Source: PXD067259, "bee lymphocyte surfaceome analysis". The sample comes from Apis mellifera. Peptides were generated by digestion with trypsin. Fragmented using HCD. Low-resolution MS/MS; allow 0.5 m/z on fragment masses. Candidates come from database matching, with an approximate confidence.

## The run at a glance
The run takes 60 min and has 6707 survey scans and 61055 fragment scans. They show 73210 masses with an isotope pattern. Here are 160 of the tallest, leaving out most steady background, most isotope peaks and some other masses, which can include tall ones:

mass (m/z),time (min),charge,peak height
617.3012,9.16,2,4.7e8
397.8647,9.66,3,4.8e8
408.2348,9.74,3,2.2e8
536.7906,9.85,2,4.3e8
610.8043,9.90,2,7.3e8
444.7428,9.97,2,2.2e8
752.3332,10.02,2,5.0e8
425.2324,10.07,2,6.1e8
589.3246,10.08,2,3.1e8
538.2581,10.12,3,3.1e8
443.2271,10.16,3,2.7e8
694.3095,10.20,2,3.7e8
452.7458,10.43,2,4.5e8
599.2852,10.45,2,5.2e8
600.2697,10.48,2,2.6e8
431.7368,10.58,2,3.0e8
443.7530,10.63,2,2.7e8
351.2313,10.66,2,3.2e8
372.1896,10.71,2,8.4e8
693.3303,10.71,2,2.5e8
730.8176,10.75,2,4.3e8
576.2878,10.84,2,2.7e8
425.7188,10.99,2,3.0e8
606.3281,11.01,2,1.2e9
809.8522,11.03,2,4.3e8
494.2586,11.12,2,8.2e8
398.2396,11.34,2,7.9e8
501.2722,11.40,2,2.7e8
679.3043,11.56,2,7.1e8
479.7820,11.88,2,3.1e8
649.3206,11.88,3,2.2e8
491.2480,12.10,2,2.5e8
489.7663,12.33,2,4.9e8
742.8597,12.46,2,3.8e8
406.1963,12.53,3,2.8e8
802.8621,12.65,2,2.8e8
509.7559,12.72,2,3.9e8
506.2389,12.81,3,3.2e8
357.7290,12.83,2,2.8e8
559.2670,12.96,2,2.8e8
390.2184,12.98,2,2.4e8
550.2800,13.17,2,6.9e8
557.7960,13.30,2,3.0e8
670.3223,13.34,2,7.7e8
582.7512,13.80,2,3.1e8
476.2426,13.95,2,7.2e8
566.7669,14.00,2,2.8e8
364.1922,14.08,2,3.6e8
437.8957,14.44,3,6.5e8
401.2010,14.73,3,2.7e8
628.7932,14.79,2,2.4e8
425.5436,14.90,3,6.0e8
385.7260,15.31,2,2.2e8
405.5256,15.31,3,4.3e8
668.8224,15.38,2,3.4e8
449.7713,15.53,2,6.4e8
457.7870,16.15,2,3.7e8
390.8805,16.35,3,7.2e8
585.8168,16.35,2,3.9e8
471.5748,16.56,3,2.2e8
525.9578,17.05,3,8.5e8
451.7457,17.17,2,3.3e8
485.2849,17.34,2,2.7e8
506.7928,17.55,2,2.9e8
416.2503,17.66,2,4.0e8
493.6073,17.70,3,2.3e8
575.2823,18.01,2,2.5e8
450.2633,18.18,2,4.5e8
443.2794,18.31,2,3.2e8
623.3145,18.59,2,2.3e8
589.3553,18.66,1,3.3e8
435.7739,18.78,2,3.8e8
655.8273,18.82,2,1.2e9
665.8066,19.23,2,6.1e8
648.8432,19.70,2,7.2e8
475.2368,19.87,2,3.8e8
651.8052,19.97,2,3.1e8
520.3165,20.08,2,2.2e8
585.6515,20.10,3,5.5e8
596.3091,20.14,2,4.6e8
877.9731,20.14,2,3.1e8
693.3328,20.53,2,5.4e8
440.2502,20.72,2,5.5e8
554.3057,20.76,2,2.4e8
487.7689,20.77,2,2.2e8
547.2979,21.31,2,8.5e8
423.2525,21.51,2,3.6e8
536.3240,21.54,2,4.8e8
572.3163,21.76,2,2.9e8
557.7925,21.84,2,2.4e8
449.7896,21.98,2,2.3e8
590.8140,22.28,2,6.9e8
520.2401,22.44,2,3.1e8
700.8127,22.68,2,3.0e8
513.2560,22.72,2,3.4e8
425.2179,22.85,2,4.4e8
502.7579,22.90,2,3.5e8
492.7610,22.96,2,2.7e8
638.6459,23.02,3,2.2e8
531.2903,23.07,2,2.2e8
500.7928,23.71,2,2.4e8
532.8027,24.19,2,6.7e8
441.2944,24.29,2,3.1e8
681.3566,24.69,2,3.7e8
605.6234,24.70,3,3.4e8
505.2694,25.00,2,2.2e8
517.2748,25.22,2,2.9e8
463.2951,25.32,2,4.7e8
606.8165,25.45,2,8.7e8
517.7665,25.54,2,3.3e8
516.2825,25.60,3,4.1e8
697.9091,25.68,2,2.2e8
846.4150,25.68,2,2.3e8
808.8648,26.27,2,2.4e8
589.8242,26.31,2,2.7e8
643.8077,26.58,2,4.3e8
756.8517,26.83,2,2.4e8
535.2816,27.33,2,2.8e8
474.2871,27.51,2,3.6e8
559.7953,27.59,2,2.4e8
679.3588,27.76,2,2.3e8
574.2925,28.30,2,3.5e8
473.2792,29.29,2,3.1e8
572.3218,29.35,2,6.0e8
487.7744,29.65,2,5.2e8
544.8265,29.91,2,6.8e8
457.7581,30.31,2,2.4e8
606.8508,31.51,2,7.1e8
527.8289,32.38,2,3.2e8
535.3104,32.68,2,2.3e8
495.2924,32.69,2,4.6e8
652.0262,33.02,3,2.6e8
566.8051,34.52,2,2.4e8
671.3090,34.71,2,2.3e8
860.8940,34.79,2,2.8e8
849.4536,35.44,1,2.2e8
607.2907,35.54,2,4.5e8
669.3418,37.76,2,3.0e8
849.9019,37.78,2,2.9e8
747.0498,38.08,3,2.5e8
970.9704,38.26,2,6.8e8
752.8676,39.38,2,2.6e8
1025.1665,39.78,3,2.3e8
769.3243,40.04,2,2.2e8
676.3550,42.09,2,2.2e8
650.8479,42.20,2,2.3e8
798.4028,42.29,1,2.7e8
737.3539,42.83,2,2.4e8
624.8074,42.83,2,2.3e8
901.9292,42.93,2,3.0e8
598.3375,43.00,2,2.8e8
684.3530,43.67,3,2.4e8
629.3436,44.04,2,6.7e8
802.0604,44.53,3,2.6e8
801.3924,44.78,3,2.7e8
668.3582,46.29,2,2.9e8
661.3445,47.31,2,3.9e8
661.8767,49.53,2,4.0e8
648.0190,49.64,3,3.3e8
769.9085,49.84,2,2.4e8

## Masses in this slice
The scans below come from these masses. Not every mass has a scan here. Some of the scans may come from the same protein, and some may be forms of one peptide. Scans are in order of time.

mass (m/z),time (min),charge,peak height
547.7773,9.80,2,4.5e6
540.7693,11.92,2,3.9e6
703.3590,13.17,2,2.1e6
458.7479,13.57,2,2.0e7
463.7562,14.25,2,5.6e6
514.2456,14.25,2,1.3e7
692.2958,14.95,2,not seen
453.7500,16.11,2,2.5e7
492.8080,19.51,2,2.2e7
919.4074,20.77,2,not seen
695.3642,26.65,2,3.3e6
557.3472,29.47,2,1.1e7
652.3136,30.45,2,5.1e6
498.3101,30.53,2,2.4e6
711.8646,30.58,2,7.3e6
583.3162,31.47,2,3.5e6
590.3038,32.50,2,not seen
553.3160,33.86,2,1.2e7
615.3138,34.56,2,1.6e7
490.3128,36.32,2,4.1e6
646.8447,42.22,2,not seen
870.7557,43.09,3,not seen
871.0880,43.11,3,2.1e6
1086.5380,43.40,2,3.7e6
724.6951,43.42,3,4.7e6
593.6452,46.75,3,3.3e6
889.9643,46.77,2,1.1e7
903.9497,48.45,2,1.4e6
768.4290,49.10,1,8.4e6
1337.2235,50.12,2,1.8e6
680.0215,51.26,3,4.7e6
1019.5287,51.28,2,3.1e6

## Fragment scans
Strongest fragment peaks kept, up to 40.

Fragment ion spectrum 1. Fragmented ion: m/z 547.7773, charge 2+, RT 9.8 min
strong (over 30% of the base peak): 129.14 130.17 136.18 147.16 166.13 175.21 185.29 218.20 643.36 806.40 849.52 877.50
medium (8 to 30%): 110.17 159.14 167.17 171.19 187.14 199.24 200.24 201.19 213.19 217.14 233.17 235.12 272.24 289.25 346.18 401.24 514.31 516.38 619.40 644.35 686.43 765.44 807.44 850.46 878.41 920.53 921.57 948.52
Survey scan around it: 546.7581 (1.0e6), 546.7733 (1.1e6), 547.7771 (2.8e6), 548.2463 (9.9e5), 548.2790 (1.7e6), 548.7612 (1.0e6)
Identified fragments:
| m/z | ion |
|---|---|
| 147.16 | y1 |
| 218.20 | y2 |
| 289.25 | y3 |
| 401.24 | b3 |
| 514.31 | b4 |
| 643.36 | b5 |
| 806.40 | b6 |
| 877.50 | b7 |
| 948.52 | b8 |
| 200.24 | y2-H2O |
| 129.14 | a1 |
| 272.24 | b2 or y3-NH3 |
| 920.53 | a8 or y8-H2O |
| 136.18 | immonium Y |
| 644.35 | b5 13C |
| 807.44 | b6 13C |
| 878.41 | b7 13C |
Call: RDELEYAAK (confidence 99%)
Source protein: Uncharacterized protein LOC550975 isoform X1 (550975, A0A7M7MW28)

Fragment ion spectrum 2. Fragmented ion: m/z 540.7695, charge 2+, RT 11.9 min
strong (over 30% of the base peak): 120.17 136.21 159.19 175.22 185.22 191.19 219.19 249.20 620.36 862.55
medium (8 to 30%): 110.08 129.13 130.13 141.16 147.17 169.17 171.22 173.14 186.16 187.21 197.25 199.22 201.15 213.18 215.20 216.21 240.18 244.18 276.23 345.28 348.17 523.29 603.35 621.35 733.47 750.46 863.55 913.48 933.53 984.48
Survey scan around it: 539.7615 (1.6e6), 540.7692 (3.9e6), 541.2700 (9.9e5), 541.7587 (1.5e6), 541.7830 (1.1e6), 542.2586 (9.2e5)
Identified fragments:
| m/z | ion |
|---|---|
| 175.22 | y1 |
| 276.23 | y2 |
| 620.36 | y5 |
| 733.47 | y6 |
| 862.55 | y7 |
| 933.53 | y8 |
| 219.19 | b2 |
| 348.17 | b3 |
| 603.35 | y5-NH3 |
| 201.15 | b2-H2O |
| 191.19 | a2 |
| 621.35 | y5 13C |
| 863.55 | y7 13C |
Call: FAEISQETR (confidence 99%)
Source protein: 26S proteasome non-ATPase regulatory subunit 13 (LOC409168, A0A7M7R5V2)

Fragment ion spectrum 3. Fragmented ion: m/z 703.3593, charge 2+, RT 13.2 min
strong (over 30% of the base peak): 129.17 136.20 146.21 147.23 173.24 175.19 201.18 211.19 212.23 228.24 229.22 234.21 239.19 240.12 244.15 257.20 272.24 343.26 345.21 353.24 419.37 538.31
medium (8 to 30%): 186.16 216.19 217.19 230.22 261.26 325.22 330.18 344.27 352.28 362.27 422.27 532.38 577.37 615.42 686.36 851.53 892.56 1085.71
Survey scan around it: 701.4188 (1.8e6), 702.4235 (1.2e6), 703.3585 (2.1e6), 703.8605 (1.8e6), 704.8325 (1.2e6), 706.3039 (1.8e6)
Identified fragments:
| m/z | ion |
|---|---|
| 234.21 | y2 |
| 362.27 | y3 |
| 419.37 | y4 |
| 532.38 | y5 |
| 851.53 | y8 |
| 257.20 | b2 |
| 129.17 | y1-H2O |
| 216.19 | y2-H2O |
| 239.19 | b2-H2O |
| 240.12 | b2-NH3 |
| 352.28 | b3-H2O |
| 353.24 | b3-NH3 |
| 538.31 | b5-NH3 |
Call: QQLNAATM(ox)LGQSK (confidence 99%)
Source protein: Multifunctional fusion protein (LOC551113, A0A7M7GYT3)

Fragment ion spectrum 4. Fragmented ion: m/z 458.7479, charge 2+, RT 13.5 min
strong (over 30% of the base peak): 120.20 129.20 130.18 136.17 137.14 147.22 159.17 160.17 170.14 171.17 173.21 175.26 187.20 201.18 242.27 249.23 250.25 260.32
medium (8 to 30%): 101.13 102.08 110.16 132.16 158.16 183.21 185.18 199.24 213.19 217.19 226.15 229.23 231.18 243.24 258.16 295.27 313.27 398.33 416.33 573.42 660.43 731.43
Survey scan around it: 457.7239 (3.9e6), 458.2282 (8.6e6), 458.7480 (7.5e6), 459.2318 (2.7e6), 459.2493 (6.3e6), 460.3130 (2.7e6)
Identified fragments:
| m/z | ion |
|---|---|
| 147.22 | y1 |
| 260.32 | y2 |
| 258.16 | b2 |
| 129.20 | y1-H2O |
| 242.27 | y2-H2O |
Call: WASPQSIK (confidence 85%)
Source protein: Multifunctional fusion protein (LOC551113, A0A7M7GYT3)

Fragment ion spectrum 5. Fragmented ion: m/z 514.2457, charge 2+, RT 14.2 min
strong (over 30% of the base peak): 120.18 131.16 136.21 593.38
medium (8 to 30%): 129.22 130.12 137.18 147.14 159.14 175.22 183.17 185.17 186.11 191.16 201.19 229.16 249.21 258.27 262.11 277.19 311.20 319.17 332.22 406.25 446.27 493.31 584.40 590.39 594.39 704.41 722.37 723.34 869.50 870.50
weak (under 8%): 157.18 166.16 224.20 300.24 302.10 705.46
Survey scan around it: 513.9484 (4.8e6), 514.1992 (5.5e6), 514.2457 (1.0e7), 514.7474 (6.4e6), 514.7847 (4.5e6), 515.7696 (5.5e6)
Identified fragments:
| m/z | ion |
|---|---|
| 147.14 | y1 |
| 332.22 | y3 |
| 446.27 | y4 |
| 593.38 | y5 |
| 722.37 | y6 |
| 869.50 | y7 |
| 159.14 | b2 |
| 704.41 | y6-H2O |
| 131.16 | a2 |
| 120.18 | immonium F |
| 594.39 | y5 13C |
| 723.34 | y6 13C |
| 870.50 | y7 13C |
Call: SAFEFNGQK (confidence 98%)
Source protein: Multifunctional fusion protein (LOC551113, A0A7M7GYT3)

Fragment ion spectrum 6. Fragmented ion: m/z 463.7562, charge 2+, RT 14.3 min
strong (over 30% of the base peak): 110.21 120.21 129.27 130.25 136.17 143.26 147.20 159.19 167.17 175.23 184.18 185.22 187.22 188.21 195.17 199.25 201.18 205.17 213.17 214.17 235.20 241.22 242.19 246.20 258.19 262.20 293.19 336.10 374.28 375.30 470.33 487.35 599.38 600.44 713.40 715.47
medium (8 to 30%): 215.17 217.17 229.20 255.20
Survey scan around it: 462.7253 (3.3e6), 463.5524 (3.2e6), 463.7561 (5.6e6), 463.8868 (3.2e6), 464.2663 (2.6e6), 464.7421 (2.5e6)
Identified fragments:
| m/z | ion |
|---|---|
| 175.23 | y1 |
| 246.20 | y2 |
| 374.28 | y3 |
| 487.35 | y4 |
| 600.44 | y5 |
| 715.47 | y6 |
| 229.20 | y2-NH3 |
| 195.17 | b2-NH3 |
| 184.18 | a2 |
Call: NPDLLQAR (confidence 98%)
Source protein: Uncharacterized protein LOC550975 isoform X1 (550975, A0A7M7MW28)

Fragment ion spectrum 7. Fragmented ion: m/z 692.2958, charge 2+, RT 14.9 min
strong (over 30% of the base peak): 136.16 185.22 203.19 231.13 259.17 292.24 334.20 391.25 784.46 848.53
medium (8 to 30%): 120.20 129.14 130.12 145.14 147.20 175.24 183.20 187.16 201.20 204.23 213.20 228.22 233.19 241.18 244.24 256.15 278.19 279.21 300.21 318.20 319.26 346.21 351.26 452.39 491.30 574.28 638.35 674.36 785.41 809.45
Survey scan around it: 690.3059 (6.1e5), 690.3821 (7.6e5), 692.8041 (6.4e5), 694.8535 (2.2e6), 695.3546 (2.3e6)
Identified fragments:
| m/z | ion |
|---|---|
| 175.24 | y1 |
| 319.26 | y3 |
| 491.30 | y5 |
| 638.35 | y6 |
| 848.53 | y8 |
| 259.17 | b2 |
| 244.24 | y2-H2O |
| 241.18 | b2-H2O |
| 231.13 | a2 |
| 136.16 | immonium Y |
Call: EEYNPLM(ox)GDGSR (confidence 90%)
Source protein: Uncharacterized protein LOC550975 isoform X1 (550975, A0A7M7MW28)

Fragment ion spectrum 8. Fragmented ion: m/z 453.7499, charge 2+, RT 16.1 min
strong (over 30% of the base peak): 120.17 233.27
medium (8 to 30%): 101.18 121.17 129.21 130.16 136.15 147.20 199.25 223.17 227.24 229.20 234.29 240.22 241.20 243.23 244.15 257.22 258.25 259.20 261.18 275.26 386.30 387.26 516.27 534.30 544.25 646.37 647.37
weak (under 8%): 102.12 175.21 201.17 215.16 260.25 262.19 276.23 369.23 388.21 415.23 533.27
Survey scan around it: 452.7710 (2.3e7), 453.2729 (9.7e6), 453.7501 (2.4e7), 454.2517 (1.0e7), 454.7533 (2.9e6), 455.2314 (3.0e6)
Identified fragments:
| m/z | ion |
|---|---|
| 147.20 | y1 |
| 275.26 | y2 |
| 129.21 | y1-H2O |
| 257.22 | y2-H2O |
| 258.25 | y2-NH3 |
| 120.17 | immonium F |
Call: EELFIQK (confidence 60%)
Source protein: Serine/threonine protein phosphatase 2A regulatory subunit (408949, A0A7M7R5N4), if the peptide is right

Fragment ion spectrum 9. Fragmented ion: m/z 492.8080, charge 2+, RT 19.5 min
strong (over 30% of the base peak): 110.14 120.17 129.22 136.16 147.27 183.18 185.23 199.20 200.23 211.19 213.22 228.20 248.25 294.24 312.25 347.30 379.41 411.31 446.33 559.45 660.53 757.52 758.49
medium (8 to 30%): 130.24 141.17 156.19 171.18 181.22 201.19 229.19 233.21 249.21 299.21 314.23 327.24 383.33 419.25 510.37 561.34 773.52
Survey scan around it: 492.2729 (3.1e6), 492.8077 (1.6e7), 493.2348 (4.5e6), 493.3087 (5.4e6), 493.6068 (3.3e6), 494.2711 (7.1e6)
Identified fragments:
| m/z | ion |
|---|---|
| 147.27 | y1 |
| 248.25 | y2 |
| 347.30 | y3 |
| 446.33 | y4 |
| 559.45 | y5 |
| 660.53 | y6 |
| 757.52 | y7 |
| 379.41 | y7²⁺ |
| 228.20 | b2 |
| 129.22 | y1-H2O |
| 211.19 | b2-NH3 |
| 758.49 | y7 13C |
Call: INPTIVVTK (confidence 99%)
Source protein: Multifunctional fusion protein (LOC551113, A0A7M7GYT3)

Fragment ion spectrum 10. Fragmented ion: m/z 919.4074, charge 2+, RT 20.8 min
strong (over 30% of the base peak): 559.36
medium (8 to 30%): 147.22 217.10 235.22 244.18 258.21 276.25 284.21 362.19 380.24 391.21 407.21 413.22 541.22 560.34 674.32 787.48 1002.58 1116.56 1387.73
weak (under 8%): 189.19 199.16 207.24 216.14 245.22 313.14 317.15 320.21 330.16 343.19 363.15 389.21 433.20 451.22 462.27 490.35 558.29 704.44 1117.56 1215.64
Identified fragments:
| m/z | ion |
|---|---|
| 147.22 | y1 |
| 276.25 | y2 |
| 391.21 | y3 |
| 462.27 | y4 |
| 559.36 | y5 |
| 674.32 | y6 |
| 787.48 | y7 |
| 1002.58 | y9 |
| 1116.56 | y10 |
| 1215.64 | y11 |
| 1387.73 | y13 |
| 217.10 | b2 |
| 380.24 | b3 |
| 451.22 | b4 |
| 258.21 | y2-H2O |
| 199.16 | b2-H2O |
| 362.19 | b3-H2O |
| 433.20 | b4-H2O |
| 490.35 | b5-H2O |
| 704.44 | b7-H2O |
| 189.19 | a2 |
| 560.34 | y5 13C |
| 1117.56 | y10 13C |
Call: DTYAGDVNSQLDPADEK (confidence 99%)
Source protein: RNA polymerase II-associated factor 1 homolog (552621, A0A7M7R9G4)

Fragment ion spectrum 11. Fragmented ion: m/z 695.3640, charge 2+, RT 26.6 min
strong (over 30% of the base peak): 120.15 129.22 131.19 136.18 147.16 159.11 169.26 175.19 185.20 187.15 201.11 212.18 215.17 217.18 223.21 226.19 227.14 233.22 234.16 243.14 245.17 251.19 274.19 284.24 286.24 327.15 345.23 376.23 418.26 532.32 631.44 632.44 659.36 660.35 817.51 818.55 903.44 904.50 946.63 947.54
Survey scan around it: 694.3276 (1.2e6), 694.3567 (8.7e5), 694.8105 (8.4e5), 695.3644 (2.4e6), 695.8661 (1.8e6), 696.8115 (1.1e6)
Identified fragments:
| m/z | ion |
|---|---|
| 147.16 | y1 |
| 418.26 | y4 |
| 532.32 | y5 |
| 631.44 | y6 |
| 817.51 | y8 |
| 946.63 | y9 |
| 159.11 | b2 |
| 345.23 | b4 |
| 212.18 | b3-H2O |
| 327.15 | b4-H2O |
| 131.19 | a2 |
| 818.55 | y8 13C |
| 947.54 | y9 13C |
Call: ASADVESVVNGTIK (confidence 99%)
Source protein: Multifunctional fusion protein (LOC551113, A0A7M7GYT3)

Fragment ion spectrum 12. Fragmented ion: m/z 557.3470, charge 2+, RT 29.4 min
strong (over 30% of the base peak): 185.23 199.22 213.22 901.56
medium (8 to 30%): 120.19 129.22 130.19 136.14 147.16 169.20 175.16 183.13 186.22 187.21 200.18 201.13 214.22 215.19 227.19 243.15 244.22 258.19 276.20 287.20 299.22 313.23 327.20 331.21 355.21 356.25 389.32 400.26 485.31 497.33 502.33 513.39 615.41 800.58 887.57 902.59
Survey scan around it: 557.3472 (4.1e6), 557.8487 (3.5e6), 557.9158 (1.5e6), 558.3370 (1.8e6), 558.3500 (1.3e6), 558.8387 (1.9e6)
Identified fragments:
| m/z | ion |
|---|---|
| 147.16 | y1 |
| 276.20 | y2 |
| 389.32 | y3 |
| 502.33 | y4 |
| 615.41 | y5 |
| 800.58 | y7 |
| 901.56 | y8 |
| 213.22 | b2 |
| 129.22 | y1-H2O |
| 258.19 | y2-H2O |
| 485.31 | y4-NH3 |
| 185.23 | a2 |
| 902.59 | y8 13C |
Call: VLTGQILLEK (confidence 99%)
Source protein: 26S proteasome non-ATPase regulatory subunit 13 (LOC409168, A0A7M7R5V2)

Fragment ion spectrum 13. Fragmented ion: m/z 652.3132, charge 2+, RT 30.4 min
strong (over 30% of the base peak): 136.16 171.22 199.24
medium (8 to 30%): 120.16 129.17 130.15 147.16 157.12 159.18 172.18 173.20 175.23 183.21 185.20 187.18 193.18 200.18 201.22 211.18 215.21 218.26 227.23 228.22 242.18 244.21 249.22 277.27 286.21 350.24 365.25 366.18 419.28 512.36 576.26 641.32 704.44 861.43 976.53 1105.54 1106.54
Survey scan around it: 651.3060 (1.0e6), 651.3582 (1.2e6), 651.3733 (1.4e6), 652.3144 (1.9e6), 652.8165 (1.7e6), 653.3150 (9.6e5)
Identified fragments:
| m/z | ion |
|---|---|
| 147.16 | y1 |
| 218.26 | y2 |
| 365.25 | y3 |
| 512.36 | y4 |
| 641.32 | y5 |
| 861.43 | y7 |
| 976.53 | y8 |
| 1105.54 | y9 |
| 199.24 | b2 |
| 129.17 | y1-H2O |
| 201.22 | y2-NH3 |
| 171.22 | a2 |
| 120.16 | immonium F |
| 136.16 | immonium Y |
| 1106.54 | y9 13C |
Call: VVEDGYEFFAK (confidence 99%)
Source protein: Serine/threonine-protein phosphatase (409430, A0A7M7R3M8)

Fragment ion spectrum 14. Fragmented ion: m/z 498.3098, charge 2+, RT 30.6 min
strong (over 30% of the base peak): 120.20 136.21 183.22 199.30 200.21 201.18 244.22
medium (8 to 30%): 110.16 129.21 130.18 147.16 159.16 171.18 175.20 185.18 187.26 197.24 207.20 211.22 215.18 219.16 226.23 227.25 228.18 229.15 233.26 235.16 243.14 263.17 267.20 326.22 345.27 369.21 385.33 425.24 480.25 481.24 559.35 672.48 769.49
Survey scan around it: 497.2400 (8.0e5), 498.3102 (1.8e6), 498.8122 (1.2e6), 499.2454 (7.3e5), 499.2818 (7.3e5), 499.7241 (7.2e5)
Identified fragments:
| m/z | ion |
|---|---|
| 147.16 | y1 |
| 244.22 | y2 |
| 345.27 | y3 |
| 559.35 | y5 |
| 672.48 | y6 |
| 769.49 | y7 |
| 385.33 | y7²⁺ |
| 227.25 | b2 |
| 129.21 | y1-H2O |
| 226.23 | y2-H2O |
| 199.30 | a2 |
Call: LLPLDVTPK (confidence 99%)
Source protein: GPI transamidase component PIG-S isoform X1 (LOC413664, A0A7M7MM16)

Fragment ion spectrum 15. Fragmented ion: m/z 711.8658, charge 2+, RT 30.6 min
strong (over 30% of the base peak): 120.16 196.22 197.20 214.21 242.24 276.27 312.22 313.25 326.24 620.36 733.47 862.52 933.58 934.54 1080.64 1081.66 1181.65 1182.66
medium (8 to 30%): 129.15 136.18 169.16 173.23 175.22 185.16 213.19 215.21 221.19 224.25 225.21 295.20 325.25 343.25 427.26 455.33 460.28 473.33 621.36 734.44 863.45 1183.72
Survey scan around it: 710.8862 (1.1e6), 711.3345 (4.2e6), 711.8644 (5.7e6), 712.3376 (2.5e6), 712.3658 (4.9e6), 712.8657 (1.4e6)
Relative to scan 2, the neutral mass is about 342.19 Da heavier. The peaks in common include that scan's y1, y2, y5, y6, y7 and y8.
Identified fragments:
| m/z | ion |
|---|---|
| 175.22 | y1 |
| 276.27 | y2 |
| 620.36 | y5 |
| 733.47 | y6 |
| 862.52 | y7 |
| 933.58 | y8 |
| 1080.64 | y9 |
| 1181.65 | y10 |
| 242.24 | b2 |
| 343.25 | b3 |
| 224.25 | b2-H2O |
| 225.21 | b2-NH3 |
| 325.25 | b3-H2O |
| 326.24 | b3-NH3 |
| 473.33 | b4-NH3 |
| 214.21 | a2 |
| 120.16 | immonium F |
| 621.36 | y5 13C |
| 734.44 | y6 13C |
| 863.45 | y7 13C |
| 934.54 | y8 13C |
| 1081.66 | y9 13C |
| 1182.66 | y10 13C |
Call: QLTFAEISQETR (confidence 99%)
Source protein: 26S proteasome non-ATPase regulatory subunit 13 (LOC409168, A0A7M7R5V2)

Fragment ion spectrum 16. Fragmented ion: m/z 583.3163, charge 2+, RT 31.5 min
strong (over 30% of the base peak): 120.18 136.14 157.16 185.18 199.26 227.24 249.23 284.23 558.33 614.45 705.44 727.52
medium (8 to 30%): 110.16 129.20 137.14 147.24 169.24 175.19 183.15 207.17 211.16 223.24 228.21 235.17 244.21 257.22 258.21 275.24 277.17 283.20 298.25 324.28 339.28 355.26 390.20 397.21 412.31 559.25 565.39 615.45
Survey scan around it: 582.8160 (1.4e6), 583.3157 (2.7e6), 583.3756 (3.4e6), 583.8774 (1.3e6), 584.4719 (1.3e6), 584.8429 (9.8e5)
Identified fragments:
| m/z | ion |
|---|---|
| 147.24 | y1 |
| 275.24 | y2 |
| 390.20 | y3 |
| 558.33 | y5 |
| 705.44 | y6 |
| 185.18 | b2 |
| 298.25 | b3 |
| 257.22 | y2-H2O |
| 258.21 | y2-NH3 |
| 157.16 | a2 |
| 120.18 | immonium F |
| 136.14 | immonium Y |
| 559.25 | y5 13C |
Call: ALLYFPADQK (confidence 99%)
Source protein: GPI transamidase component PIG-S isoform X1 (LOC413664, A0A7M7MM16)

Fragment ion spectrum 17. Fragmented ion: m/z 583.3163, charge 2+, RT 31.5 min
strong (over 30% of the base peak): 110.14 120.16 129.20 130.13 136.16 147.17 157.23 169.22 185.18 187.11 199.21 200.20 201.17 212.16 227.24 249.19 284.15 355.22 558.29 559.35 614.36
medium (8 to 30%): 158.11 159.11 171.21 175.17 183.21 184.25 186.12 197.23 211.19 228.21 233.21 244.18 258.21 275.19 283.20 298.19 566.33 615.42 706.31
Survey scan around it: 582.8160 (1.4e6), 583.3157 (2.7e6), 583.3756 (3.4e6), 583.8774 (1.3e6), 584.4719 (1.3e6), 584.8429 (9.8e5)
The same precursor as scan 16 and at about the same time. The peaks in common include that scan's b2, b3, y1, y2 and y5.
Identified fragments:
| m/z | ion |
|---|---|
| 147.17 | y1 |
| 275.19 | y2 |
| 558.29 | y5 |
| 185.18 | b2 |
| 298.19 | b3 |
| 129.20 | y1-H2O |
| 258.21 | y2-NH3 |
| 157.23 | a2 |
| 120.16 | immonium F |
| 136.16 | immonium Y |
Call: ALLYFPADQK (confidence 99%)
Source protein: GPI transamidase component PIG-S isoform X1 (LOC413664, A0A7M7MM16)

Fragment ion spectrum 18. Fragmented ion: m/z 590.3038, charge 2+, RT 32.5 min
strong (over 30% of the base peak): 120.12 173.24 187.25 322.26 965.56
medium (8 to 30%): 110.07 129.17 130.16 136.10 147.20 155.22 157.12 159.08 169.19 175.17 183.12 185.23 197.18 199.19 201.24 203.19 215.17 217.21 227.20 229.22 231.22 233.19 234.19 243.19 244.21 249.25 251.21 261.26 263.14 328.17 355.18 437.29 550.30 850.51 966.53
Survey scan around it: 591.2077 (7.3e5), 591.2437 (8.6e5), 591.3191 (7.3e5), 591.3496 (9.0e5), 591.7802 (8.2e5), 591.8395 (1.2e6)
Identified fragments:
| m/z | ion |
|---|---|
| 175.17 | y1 |
| 322.26 | y2 |
| 437.29 | y3 |
| 550.30 | y4 |
| 850.51 | y7 |
| 965.56 | y8 |
| 215.17 | b2 |
| 157.12 | y1-H2O |
| 197.18 | b2-H2O |
| 187.25 | a2 |
| 120.12 | immonium F |
| 966.53 | y8 13C |
Call: TLDSNVLDFR (confidence 99%)
Source protein: Uncharacterized protein LOC550975 isoform X1 (550975, A0A7M7MW28)

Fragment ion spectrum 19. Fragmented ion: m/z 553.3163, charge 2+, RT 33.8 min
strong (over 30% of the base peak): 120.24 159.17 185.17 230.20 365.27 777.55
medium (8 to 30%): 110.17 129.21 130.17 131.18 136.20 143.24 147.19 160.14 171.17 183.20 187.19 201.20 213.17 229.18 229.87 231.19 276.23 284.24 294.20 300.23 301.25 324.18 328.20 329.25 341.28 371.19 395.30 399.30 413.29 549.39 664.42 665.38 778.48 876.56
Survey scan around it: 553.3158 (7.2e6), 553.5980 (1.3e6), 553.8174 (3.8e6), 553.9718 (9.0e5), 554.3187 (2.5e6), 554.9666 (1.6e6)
Identified fragments:
| m/z | ion |
|---|---|
| 147.19 | y1 |
| 294.20 | y2 |
| 365.27 | y3 |
| 549.39 | y5 |
| 664.42 | y6 |
| 777.55 | y7 |
| 876.56 | y8 |
| 159.17 | b2 |
| 230.20 | b3 |
| 329.25 | b4 |
| 129.21 | y1-H2O |
| 276.23 | y2-H2O |
| 131.18 | a2 |
| 120.24 | immonium F |
| 665.38 | y6 13C |
| 778.48 | y7 13C |
Call: TGAVIDAIAFK (confidence 99%)
Source protein: Multifunctional fusion protein (LOC551113, A0A7M7GYT3)

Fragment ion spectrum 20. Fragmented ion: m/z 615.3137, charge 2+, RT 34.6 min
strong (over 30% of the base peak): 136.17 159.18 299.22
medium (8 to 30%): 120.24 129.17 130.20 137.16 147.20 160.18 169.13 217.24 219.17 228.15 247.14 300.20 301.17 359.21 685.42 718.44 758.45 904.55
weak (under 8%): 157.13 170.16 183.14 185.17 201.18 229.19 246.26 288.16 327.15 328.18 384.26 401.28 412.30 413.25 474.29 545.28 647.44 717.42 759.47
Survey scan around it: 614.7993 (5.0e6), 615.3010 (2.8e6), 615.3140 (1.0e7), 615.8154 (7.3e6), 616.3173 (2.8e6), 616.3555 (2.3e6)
Identified fragments:
| m/z | ion |
|---|---|
| 147.20 | y1 |
| 246.26 | y2 |
| 359.21 | y3 |
| 474.29 | y4 |
| 545.28 | y5 |
| 717.42 | y7 |
| 327.15 | b2 |
| 685.42 | b5 |
| 129.17 | y1-H2O |
| 130.20 | y1-NH3 |
| 228.15 | y2-H2O |
| 299.22 | a2 |
| 159.18 | immonium W |
Call: YYWATADLVK (confidence 99%)
Source protein: Multifunctional fusion protein (LOC551113, A0A7M7GYT3)

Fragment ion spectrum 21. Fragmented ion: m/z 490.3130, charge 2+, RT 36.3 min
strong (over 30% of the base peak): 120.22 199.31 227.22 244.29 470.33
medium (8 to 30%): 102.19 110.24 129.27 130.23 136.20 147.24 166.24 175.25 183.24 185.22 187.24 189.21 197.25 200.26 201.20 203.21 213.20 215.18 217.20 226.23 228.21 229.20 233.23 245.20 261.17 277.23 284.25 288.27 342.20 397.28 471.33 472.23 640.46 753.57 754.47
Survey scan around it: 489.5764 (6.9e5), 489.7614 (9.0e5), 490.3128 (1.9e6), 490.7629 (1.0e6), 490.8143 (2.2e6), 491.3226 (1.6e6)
Identified fragments:
| m/z | ion |
|---|---|
| 147.24 | y1 |
| 244.29 | y2 |
| 470.33 | y4 |
| 640.46 | y6 |
| 753.57 | y7 |
| 227.22 | b2 |
| 397.28 | b4 |
| 129.27 | y1-H2O |
| 226.23 | y2-H2O |
| 199.31 | a2 |
| 471.33 | y4 13C |
| 754.47 | y7 13C |
Call: LLLGIPEPK (confidence 99%)
Source protein: GPI transamidase component PIG-S isoform X1 (LOC413664, A0A7M7MM16)

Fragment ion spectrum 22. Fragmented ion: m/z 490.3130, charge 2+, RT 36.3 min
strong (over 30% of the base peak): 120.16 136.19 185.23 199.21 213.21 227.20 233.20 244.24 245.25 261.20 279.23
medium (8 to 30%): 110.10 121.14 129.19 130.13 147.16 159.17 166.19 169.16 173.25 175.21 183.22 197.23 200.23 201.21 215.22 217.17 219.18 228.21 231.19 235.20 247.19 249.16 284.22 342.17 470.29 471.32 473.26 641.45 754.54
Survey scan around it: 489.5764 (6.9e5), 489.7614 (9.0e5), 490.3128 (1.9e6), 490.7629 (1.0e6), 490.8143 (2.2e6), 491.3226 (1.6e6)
Same precursor as scan 21 and at about the same time. The peaks in common include that scan's b2, y1, y2 and y4.
Identified fragments:
| m/z | ion |
|---|---|
| 147.16 | y1 |
| 244.24 | y2 |
| 470.29 | y4 |
| 227.20 | b2 |
| 129.19 | y1-H2O |
| 199.21 | a2 |
Call: LLLGIPEPK (confidence 95%)
Source protein: GPI transamidase component PIG-S isoform X1 (LOC413664, A0A7M7MM16)

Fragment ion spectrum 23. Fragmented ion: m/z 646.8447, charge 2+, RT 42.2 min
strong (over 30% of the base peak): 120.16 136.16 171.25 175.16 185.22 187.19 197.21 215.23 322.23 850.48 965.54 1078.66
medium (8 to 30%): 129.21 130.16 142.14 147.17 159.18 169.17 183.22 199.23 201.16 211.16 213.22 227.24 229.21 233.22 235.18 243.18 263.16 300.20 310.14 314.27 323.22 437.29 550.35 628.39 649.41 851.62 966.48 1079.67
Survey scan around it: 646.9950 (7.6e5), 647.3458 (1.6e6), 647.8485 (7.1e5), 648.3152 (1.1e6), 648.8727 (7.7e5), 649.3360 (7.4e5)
Compared with scan 18, this peptide measures about 113.08 Da heavier. The peaks in common include that scan's y1, y2, y3, y4, y7 and y8.
Identified fragments:
| m/z | ion |
|---|---|
| 175.16 | y1 |
| 322.23 | y2 |
| 437.29 | y3 |
| 550.35 | y4 |
| 649.41 | y5 |
| 850.48 | y7 |
| 965.54 | y8 |
| 1078.66 | y9 |
| 215.23 | b2 |
| 197.21 | b2-H2O |
| 310.14 | b3-H2O |
| 187.19 | a2 |
| 300.20 | a3 |
| 120.16 | immonium F |
| 851.62 | y7 13C |
| 966.48 | y8 13C |
| 1079.67 | y9 13C |
Call: LTLDSNVLDFR (confidence 99%)
Source protein: Uncharacterized protein LOC550975 isoform X1 (550975, A0A7M7MW28)

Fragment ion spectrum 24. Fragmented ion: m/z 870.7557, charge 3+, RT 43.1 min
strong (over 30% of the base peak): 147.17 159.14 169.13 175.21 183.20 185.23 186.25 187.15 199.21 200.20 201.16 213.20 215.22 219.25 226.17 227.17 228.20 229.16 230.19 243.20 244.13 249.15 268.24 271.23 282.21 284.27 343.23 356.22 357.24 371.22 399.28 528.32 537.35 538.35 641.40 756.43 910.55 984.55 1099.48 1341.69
Identified fragments:
| m/z | ion |
|---|---|
| 175.21 | y1 |
| 399.28 | y3 |
| 200.20 | y3²⁺ |
| 528.32 | y4 |
| 641.40 | y5 |
| 756.43 | y6 |
| 984.55 | y8 |
| 1099.48 | y9 |
| 1341.69 | y11 |
| 187.15 | b2 |
| 169.13 | b2-H2O |
| 268.24 | b3-H2O |
| 159.14 | a2 |
Call: VSVQPEEASTLQELDIDDLESHR (confidence 90%)
Source protein: Anion exchange protein (LOC725581, A0A7M7SR35)

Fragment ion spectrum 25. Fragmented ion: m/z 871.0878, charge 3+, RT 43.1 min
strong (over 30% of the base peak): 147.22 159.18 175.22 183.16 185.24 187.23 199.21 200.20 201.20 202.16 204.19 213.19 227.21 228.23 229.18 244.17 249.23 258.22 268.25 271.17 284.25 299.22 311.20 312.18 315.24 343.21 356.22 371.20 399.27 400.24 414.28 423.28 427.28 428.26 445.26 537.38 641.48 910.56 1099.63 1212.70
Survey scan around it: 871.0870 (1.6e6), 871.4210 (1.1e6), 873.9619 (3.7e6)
Identified fragments:
| m/z | ion |
|---|---|
| 175.22 | y1 |
| 312.18 | y2 |
| 399.27 | y3 |
| 641.48 | y5 |
| 1099.63 | y9 |
| 1212.70 | y10 |
| 187.23 | b2 |
| 414.28 | b4 |
| 159.18 | a2 |
| 258.22 | a3 |
Call: VSVQPEEASTLQELDIDDLESHR picked at isotope +1 (confidence 85%)
Source protein: Anion exchange protein (LOC725581, A0A7M7SR35)

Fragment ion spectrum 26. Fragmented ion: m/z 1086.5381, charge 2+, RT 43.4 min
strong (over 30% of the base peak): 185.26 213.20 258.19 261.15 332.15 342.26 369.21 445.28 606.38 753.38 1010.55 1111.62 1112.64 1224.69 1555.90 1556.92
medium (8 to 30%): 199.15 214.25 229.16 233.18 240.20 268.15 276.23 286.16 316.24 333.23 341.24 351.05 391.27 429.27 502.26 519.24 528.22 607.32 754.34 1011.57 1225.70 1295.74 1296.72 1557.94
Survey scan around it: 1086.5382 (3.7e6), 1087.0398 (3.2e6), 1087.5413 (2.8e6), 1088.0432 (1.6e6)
Identified fragments:
| m/z | ion |
|---|---|
| 276.23 | y2 |
| 391.27 | y3 |
| 519.24 | y4 |
| 606.38 | y5 |
| 753.38 | y6 |
| 1010.55 | y9 |
| 1111.62 | y10 |
| 1224.69 | y11 |
| 1295.74 | y12 |
| 1555.90 | y14 |
| 213.20 | b2 |
| 342.26 | b3 |
| 429.27 | b4 |
| 258.19 | y2-H2O |
| 502.26 | y4-NH3 |
| 185.26 | a2 |
| 607.32 | y5 13C |
| 754.34 | y6 13C |
| 1011.57 | y9 13C |
| 1112.64 | y10 13C |
| 1225.70 | y11 13C |
| 1296.72 | y12 13C |
| 1556.92 | y14 13C |
Call: LVESSTPYALTGSIFSQDEK (confidence 99%)
Source protein: Multifunctional fusion protein (LOC551113, A0A7M7GYT3)

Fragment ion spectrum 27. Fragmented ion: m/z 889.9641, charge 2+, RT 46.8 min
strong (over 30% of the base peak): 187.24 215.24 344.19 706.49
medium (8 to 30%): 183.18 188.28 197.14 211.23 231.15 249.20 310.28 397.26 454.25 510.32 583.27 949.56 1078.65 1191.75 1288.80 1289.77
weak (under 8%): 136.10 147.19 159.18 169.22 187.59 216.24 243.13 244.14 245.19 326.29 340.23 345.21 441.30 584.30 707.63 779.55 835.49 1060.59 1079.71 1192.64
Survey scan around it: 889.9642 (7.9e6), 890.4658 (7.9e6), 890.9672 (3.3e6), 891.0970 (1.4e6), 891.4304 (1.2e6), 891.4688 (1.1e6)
Identified fragments:
| m/z | ion |
|---|---|
| 147.19 | y1 |
| 310.28 | y2 |
| 397.26 | y3 |
| 510.32 | y4 |
| 706.49 | y6 |
| 835.49 | y7 |
| 949.56 | y8 |
| 1078.65 | y9 |
| 1191.75 | y10 |
| 1288.80 | y11 |
| 215.24 | b2 |
| 344.19 | b3 |
| 1060.59 | y9-H2O |
| 197.14 | b2-H2O |
| 326.29 | b3-H2O |
| 187.24 | a2 |
| 136.10 | immonium Y |
| 707.63 | y6 13C |
| 1079.71 | y9 13C |
| 1192.64 | y10 13C |
| 1289.77 | y11 13C |
Call: TIEFPLENEPVLSYK (confidence 99%)
Source protein: Multifunctional fusion protein (LOC551113, A0A7M7GYT3)

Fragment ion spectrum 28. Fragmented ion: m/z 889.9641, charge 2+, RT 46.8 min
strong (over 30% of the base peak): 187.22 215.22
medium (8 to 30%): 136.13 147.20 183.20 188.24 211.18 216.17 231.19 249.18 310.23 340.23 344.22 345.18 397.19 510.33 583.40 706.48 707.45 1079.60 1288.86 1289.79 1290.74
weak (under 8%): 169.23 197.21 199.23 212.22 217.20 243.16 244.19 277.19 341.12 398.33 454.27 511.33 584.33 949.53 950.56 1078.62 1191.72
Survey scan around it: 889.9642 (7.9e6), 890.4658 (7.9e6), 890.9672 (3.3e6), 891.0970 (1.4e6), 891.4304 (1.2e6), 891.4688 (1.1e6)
The same precursor as scan 27 and at about the same time. Recurring here: that scan's y2, y3, y4, y6, y8, y9, y10 and y11.
Identified fragments:
| m/z | ion |
|---|---|
| 147.20 | y1 |
| 310.23 | y2 |
| 397.19 | y3 |
| 510.33 | y4 |
| 706.48 | y6 |
| 949.53 | y8 |
| 1078.62 | y9 |
| 1191.72 | y10 |
| 1288.86 | y11 |
| 215.22 | b2 |
| 344.22 | b3 |
| 197.21 | b2-H2O |
| 187.22 | a2 |
| 136.13 | immonium Y |
Call: TIEFPLENEPVLSYK (confidence 99%)
Source protein: Multifunctional fusion protein (LOC551113, A0A7M7GYT3)

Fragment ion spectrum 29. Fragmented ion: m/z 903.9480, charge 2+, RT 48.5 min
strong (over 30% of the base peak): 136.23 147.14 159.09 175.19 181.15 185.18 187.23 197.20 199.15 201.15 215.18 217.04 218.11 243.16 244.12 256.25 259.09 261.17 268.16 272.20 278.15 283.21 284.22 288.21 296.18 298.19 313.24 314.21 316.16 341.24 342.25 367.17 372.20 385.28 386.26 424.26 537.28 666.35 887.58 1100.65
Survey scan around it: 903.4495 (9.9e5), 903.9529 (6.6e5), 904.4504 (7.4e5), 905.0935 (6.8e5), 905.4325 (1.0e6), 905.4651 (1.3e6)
Identified fragments:
| m/z | ion |
|---|---|
| 147.14 | y1 |
| 261.17 | y2 |
| 424.26 | y3 |
| 537.28 | y4 |
| 666.35 | y5 |
| 243.16 | b2 |
| 314.21 | b3 |
| 385.28 | b4 |
| 296.18 | b3-H2O |
| 215.18 | a2 |
| 136.23 | immonium Y |
| 159.09 | immonium W |
Call: ELAAEWAQLEELYNK (confidence 99%)
Source protein: 26S proteasome non-ATPase regulatory subunit 13 (LOC409168, A0A7M7R5V2)

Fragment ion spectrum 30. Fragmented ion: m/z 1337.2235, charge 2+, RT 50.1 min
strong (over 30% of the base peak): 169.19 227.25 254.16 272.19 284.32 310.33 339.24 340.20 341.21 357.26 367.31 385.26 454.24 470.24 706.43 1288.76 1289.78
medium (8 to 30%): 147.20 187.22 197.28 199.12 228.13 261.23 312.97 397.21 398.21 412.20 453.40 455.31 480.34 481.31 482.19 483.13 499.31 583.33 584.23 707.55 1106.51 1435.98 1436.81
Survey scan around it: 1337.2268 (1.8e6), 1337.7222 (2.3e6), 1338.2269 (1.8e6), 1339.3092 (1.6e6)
Against scan 27, this peptide measures about 894.52 Da heavier. Shared peaks include that scan's y1, y2, y3, y6 and y11.
Identified fragments:
| m/z | ion |
|---|---|
| 147.20 | y1 |
| 310.33 | y2 |
| 397.21 | y3 |
| 706.43 | y6 |
| 1288.76 | y11 |
| 272.19 | b3 |
| 385.26 | b4 |
| 254.16 | b3-H2O |
| 367.31 | b4-H2O |
| 480.34 | b5-H2O |
| 357.26 | a4 |
| 707.55 | y6 13C |
| 1289.78 | y11 13C |
Call: LGTIIPVSNTIEFPLENEPVLSYK (confidence 90%)
Source protein: Multifunctional fusion protein (LOC551113, A0A7M7GYT3)

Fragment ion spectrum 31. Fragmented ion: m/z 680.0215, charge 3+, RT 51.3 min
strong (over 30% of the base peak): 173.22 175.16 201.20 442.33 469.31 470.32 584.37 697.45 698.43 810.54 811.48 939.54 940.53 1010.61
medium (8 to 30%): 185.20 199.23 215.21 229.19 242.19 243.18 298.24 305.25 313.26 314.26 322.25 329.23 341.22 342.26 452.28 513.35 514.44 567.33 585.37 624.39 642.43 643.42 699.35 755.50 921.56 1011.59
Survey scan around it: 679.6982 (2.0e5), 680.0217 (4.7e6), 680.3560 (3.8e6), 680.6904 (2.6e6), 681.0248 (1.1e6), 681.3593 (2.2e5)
Identified fragments:
| m/z | ion |
|---|---|
| 175.16 | y1 |
| 322.25 | y2 |
| 469.31 | y3 |
| 584.37 | y4 |
| 697.45 | y5 |
| 810.54 | y6 |
| 939.54 | y7 |
| 1010.61 | y8 |
| 201.20 | b2 |
| 314.26 | b3 |
| 442.33 | b4 |
| 513.35 | b5 |
| 642.43 | b6 |
| 755.50 | b7 |
| 305.25 | y2-NH3 |
| 452.28 | y3-NH3 |
| 567.33 | y4-NH3 |
| 921.56 | y7-H2O |
| 624.39 | b6-H2O |
| 173.22 | a2 |
| 470.32 | y3 13C |
| 585.37 | y4 13C |
| 643.42 | b6 13C |
| 698.43 | y5 13C |
| 811.48 | y6 13C |
| 940.53 | y7 13C |
| 1011.59 | y8 13C |
Call: TVIQAEIDSAAELIDFFR (confidence 99%)
Source protein: Multifunctional fusion protein (LOC551113, A0A7M7GYT3)

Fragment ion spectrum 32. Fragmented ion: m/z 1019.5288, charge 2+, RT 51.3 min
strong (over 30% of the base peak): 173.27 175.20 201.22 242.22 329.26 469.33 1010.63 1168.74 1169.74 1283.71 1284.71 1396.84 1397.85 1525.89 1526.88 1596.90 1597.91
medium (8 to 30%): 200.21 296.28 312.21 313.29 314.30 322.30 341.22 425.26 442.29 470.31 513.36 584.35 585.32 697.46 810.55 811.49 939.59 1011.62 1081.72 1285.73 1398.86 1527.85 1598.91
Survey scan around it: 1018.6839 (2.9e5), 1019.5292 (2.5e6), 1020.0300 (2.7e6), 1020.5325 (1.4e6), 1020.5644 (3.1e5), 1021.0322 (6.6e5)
Same neutral mass as scan 31, at another charge and at about the same time. Recurring here: that scan's b5, y1, y2, y3, y4, y5, y6 and y7.
Identified fragments:
| m/z | ion |
|---|---|
| 175.20 | y1 |
| 322.30 | y2 |
| 469.33 | y3 |
| 584.35 | y4 |
| 697.46 | y5 |
| 810.55 | y6 |
| 939.59 | y7 |
| 1081.72 | y9 |
| 1168.74 | y10 |
| 1283.71 | y11 |
| 1396.84 | y12 |
| 1525.89 | y13 |
| 1596.90 | y14 |
| 201.22 | b2 |
| 314.30 | b3 |
| 442.29 | b4 |
| 513.36 | b5 |
| 296.28 | b3-H2O |
| 425.26 | b4-NH3 |
| 173.27 | a2 |
| 470.31 | y3 13C |
| 585.32 | y4 13C |
| 811.49 | y6 13C |
| 1169.74 | y10 13C |
| 1284.71 | y11 13C |
| 1397.85 | y12 13C |
| 1526.88 | y13 13C |
| 1597.91 | y14 13C |
Call: TVIQAEIDSAAELIDFFR (confidence 99%)
Source protein: Multifunctional fusion protein (LOC551113, A0A7M7GYT3)

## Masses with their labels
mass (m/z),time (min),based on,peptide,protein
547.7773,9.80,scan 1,RDELEYAAK,Uncharacterized protein LOC550975 isoform X1 (A0A7M7MW28)
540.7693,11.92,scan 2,FAEISQETR,26S proteasome non-ATPase regulatory subunit 13 (A0A7M7R5V2)
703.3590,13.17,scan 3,QQLNAATM(ox)LGQSK,Multifunctional fusion protein (A0A7M7GYT3)
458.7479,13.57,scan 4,WASPQSIK,Multifunctional fusion protein (A0A7M7GYT3)
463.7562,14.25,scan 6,NPDLLQAR,Uncharacterized protein LOC550975 isoform X1 (A0A7M7MW28)
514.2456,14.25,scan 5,SAFEFNGQK,Multifunctional fusion protein (A0A7M7GYT3)
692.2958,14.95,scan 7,EEYNPLM(ox)GDGSR,Uncharacterized protein LOC550975 isoform X1 (A0A7M7MW28)
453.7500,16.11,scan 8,EELFIQK (uncertain),"Serine/threonine protein phosphatase 2A regulatory subunit (A0A7M7R5N4), if the peptide is right"
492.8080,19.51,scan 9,INPTIVVTK,Multifunctional fusion protein (A0A7M7GYT3)
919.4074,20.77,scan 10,DTYAGDVNSQLDPADEK,RNA polymerase II-associated factor 1 homolog (A0A7M7R9G4)
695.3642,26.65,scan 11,ASADVESVVNGTIK,Multifunctional fusion protein (A0A7M7GYT3)
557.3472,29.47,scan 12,VLTGQILLEK,26S proteasome non-ATPase regulatory subunit 13 (A0A7M7R5V2)
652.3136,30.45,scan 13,VVEDGYEFFAK,Serine/threonine-protein phosphatase (A0A7M7R3M8)
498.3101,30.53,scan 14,LLPLDVTPK,GPI transamidase component PIG-S isoform X1 (A0A7M7MM16)
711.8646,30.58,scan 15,QLTFAEISQETR,26S proteasome non-ATPase regulatory subunit 13 (A0A7M7R5V2)
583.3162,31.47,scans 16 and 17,ALLYFPADQK,GPI transamidase component PIG-S isoform X1 (A0A7M7MM16)
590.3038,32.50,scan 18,TLDSNVLDFR,Uncharacterized protein LOC550975 isoform X1 (A0A7M7MW28)
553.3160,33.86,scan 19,TGAVIDAIAFK,Multifunctional fusion protein (A0A7M7GYT3)
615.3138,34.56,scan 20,YYWATADLVK,Multifunctional fusion protein (A0A7M7GYT3)
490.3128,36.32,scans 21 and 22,LLLGIPEPK,GPI transamidase component PIG-S isoform X1 (A0A7M7MM16)
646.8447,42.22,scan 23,LTLDSNVLDFR,Uncharacterized protein LOC550975 isoform X1 (A0A7M7MW28)
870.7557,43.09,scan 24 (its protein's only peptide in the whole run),VSVQPEEASTLQELDIDDLESHR,Anion exchange protein (A0A7M7SR35) (rests on one peptide)
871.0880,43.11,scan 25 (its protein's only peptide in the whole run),VSVQPEEASTLQELDIDDLESHR picked at isotope +1,Anion exchange protein (A0A7M7SR35) (rests on one peptide)
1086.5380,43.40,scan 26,LVESSTPYALTGSIFSQDEK,Multifunctional fusion protein (A0A7M7GYT3)
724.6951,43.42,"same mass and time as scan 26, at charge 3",LVESSTPYALTGSIFSQDEK,Multifunctional fusion protein (A0A7M7GYT3)
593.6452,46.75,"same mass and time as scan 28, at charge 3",TIEFPLENEPVLSYK,Multifunctional fusion protein (A0A7M7GYT3)
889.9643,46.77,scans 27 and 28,TIEFPLENEPVLSYK,Multifunctional fusion protein (A0A7M7GYT3)
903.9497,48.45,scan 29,ELAAEWAQLEELYNK,26S proteasome non-ATPase regulatory subunit 13 (A0A7M7R5V2)
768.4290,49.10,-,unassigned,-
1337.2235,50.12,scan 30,LGTIIPVSNTIEFPLENEPVLSYK,Multifunctional fusion protein (A0A7M7GYT3)
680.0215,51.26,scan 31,TVIQAEIDSAAELIDFFR,Multifunctional fusion protein (A0A7M7GYT3)
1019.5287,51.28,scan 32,TVIQAEIDSAAELIDFFR,Multifunctional fusion protein (A0A7M7GYT3)

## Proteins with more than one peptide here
- Scans 1, 6, 7, 18 and 23: 5 peptides of Uncharacterized protein LOC550975 isoform X1 (550975, A0A7M7MW28). These scans cover residues 53-61, 65-72, 112-122 and 140-151 of its 174 residues.
- Scans 2, 12, 15 and 29: 4 peptides of 26S proteasome non-ATPase regulatory subunit 13 (LOC409168, A0A7M7R5V2). These scans cover residues 24-38, 123-132 and 298-309 of its 385 residues.
- Scans 3, 4, 5, 9, 11, 19, 20, 26, 27, 28, 30, 31 and 32: 11 peptides of Multifunctional fusion protein (LOC551113, A0A7M7GYT3). These scans cover residues 21-44, 97-106, 144-174, 329-351, 391-401, 432-440, 472-491 and 544-551 of its 567 residues.
- Scans 14, 16, 17, 21 and 22: 3 peptides of GPI transamidase component PIG-S isoform X1 (LOC413664, A0A7M7MM16). These scans cover residues 260-268, 387-395 and 501-510 of its 540 residues.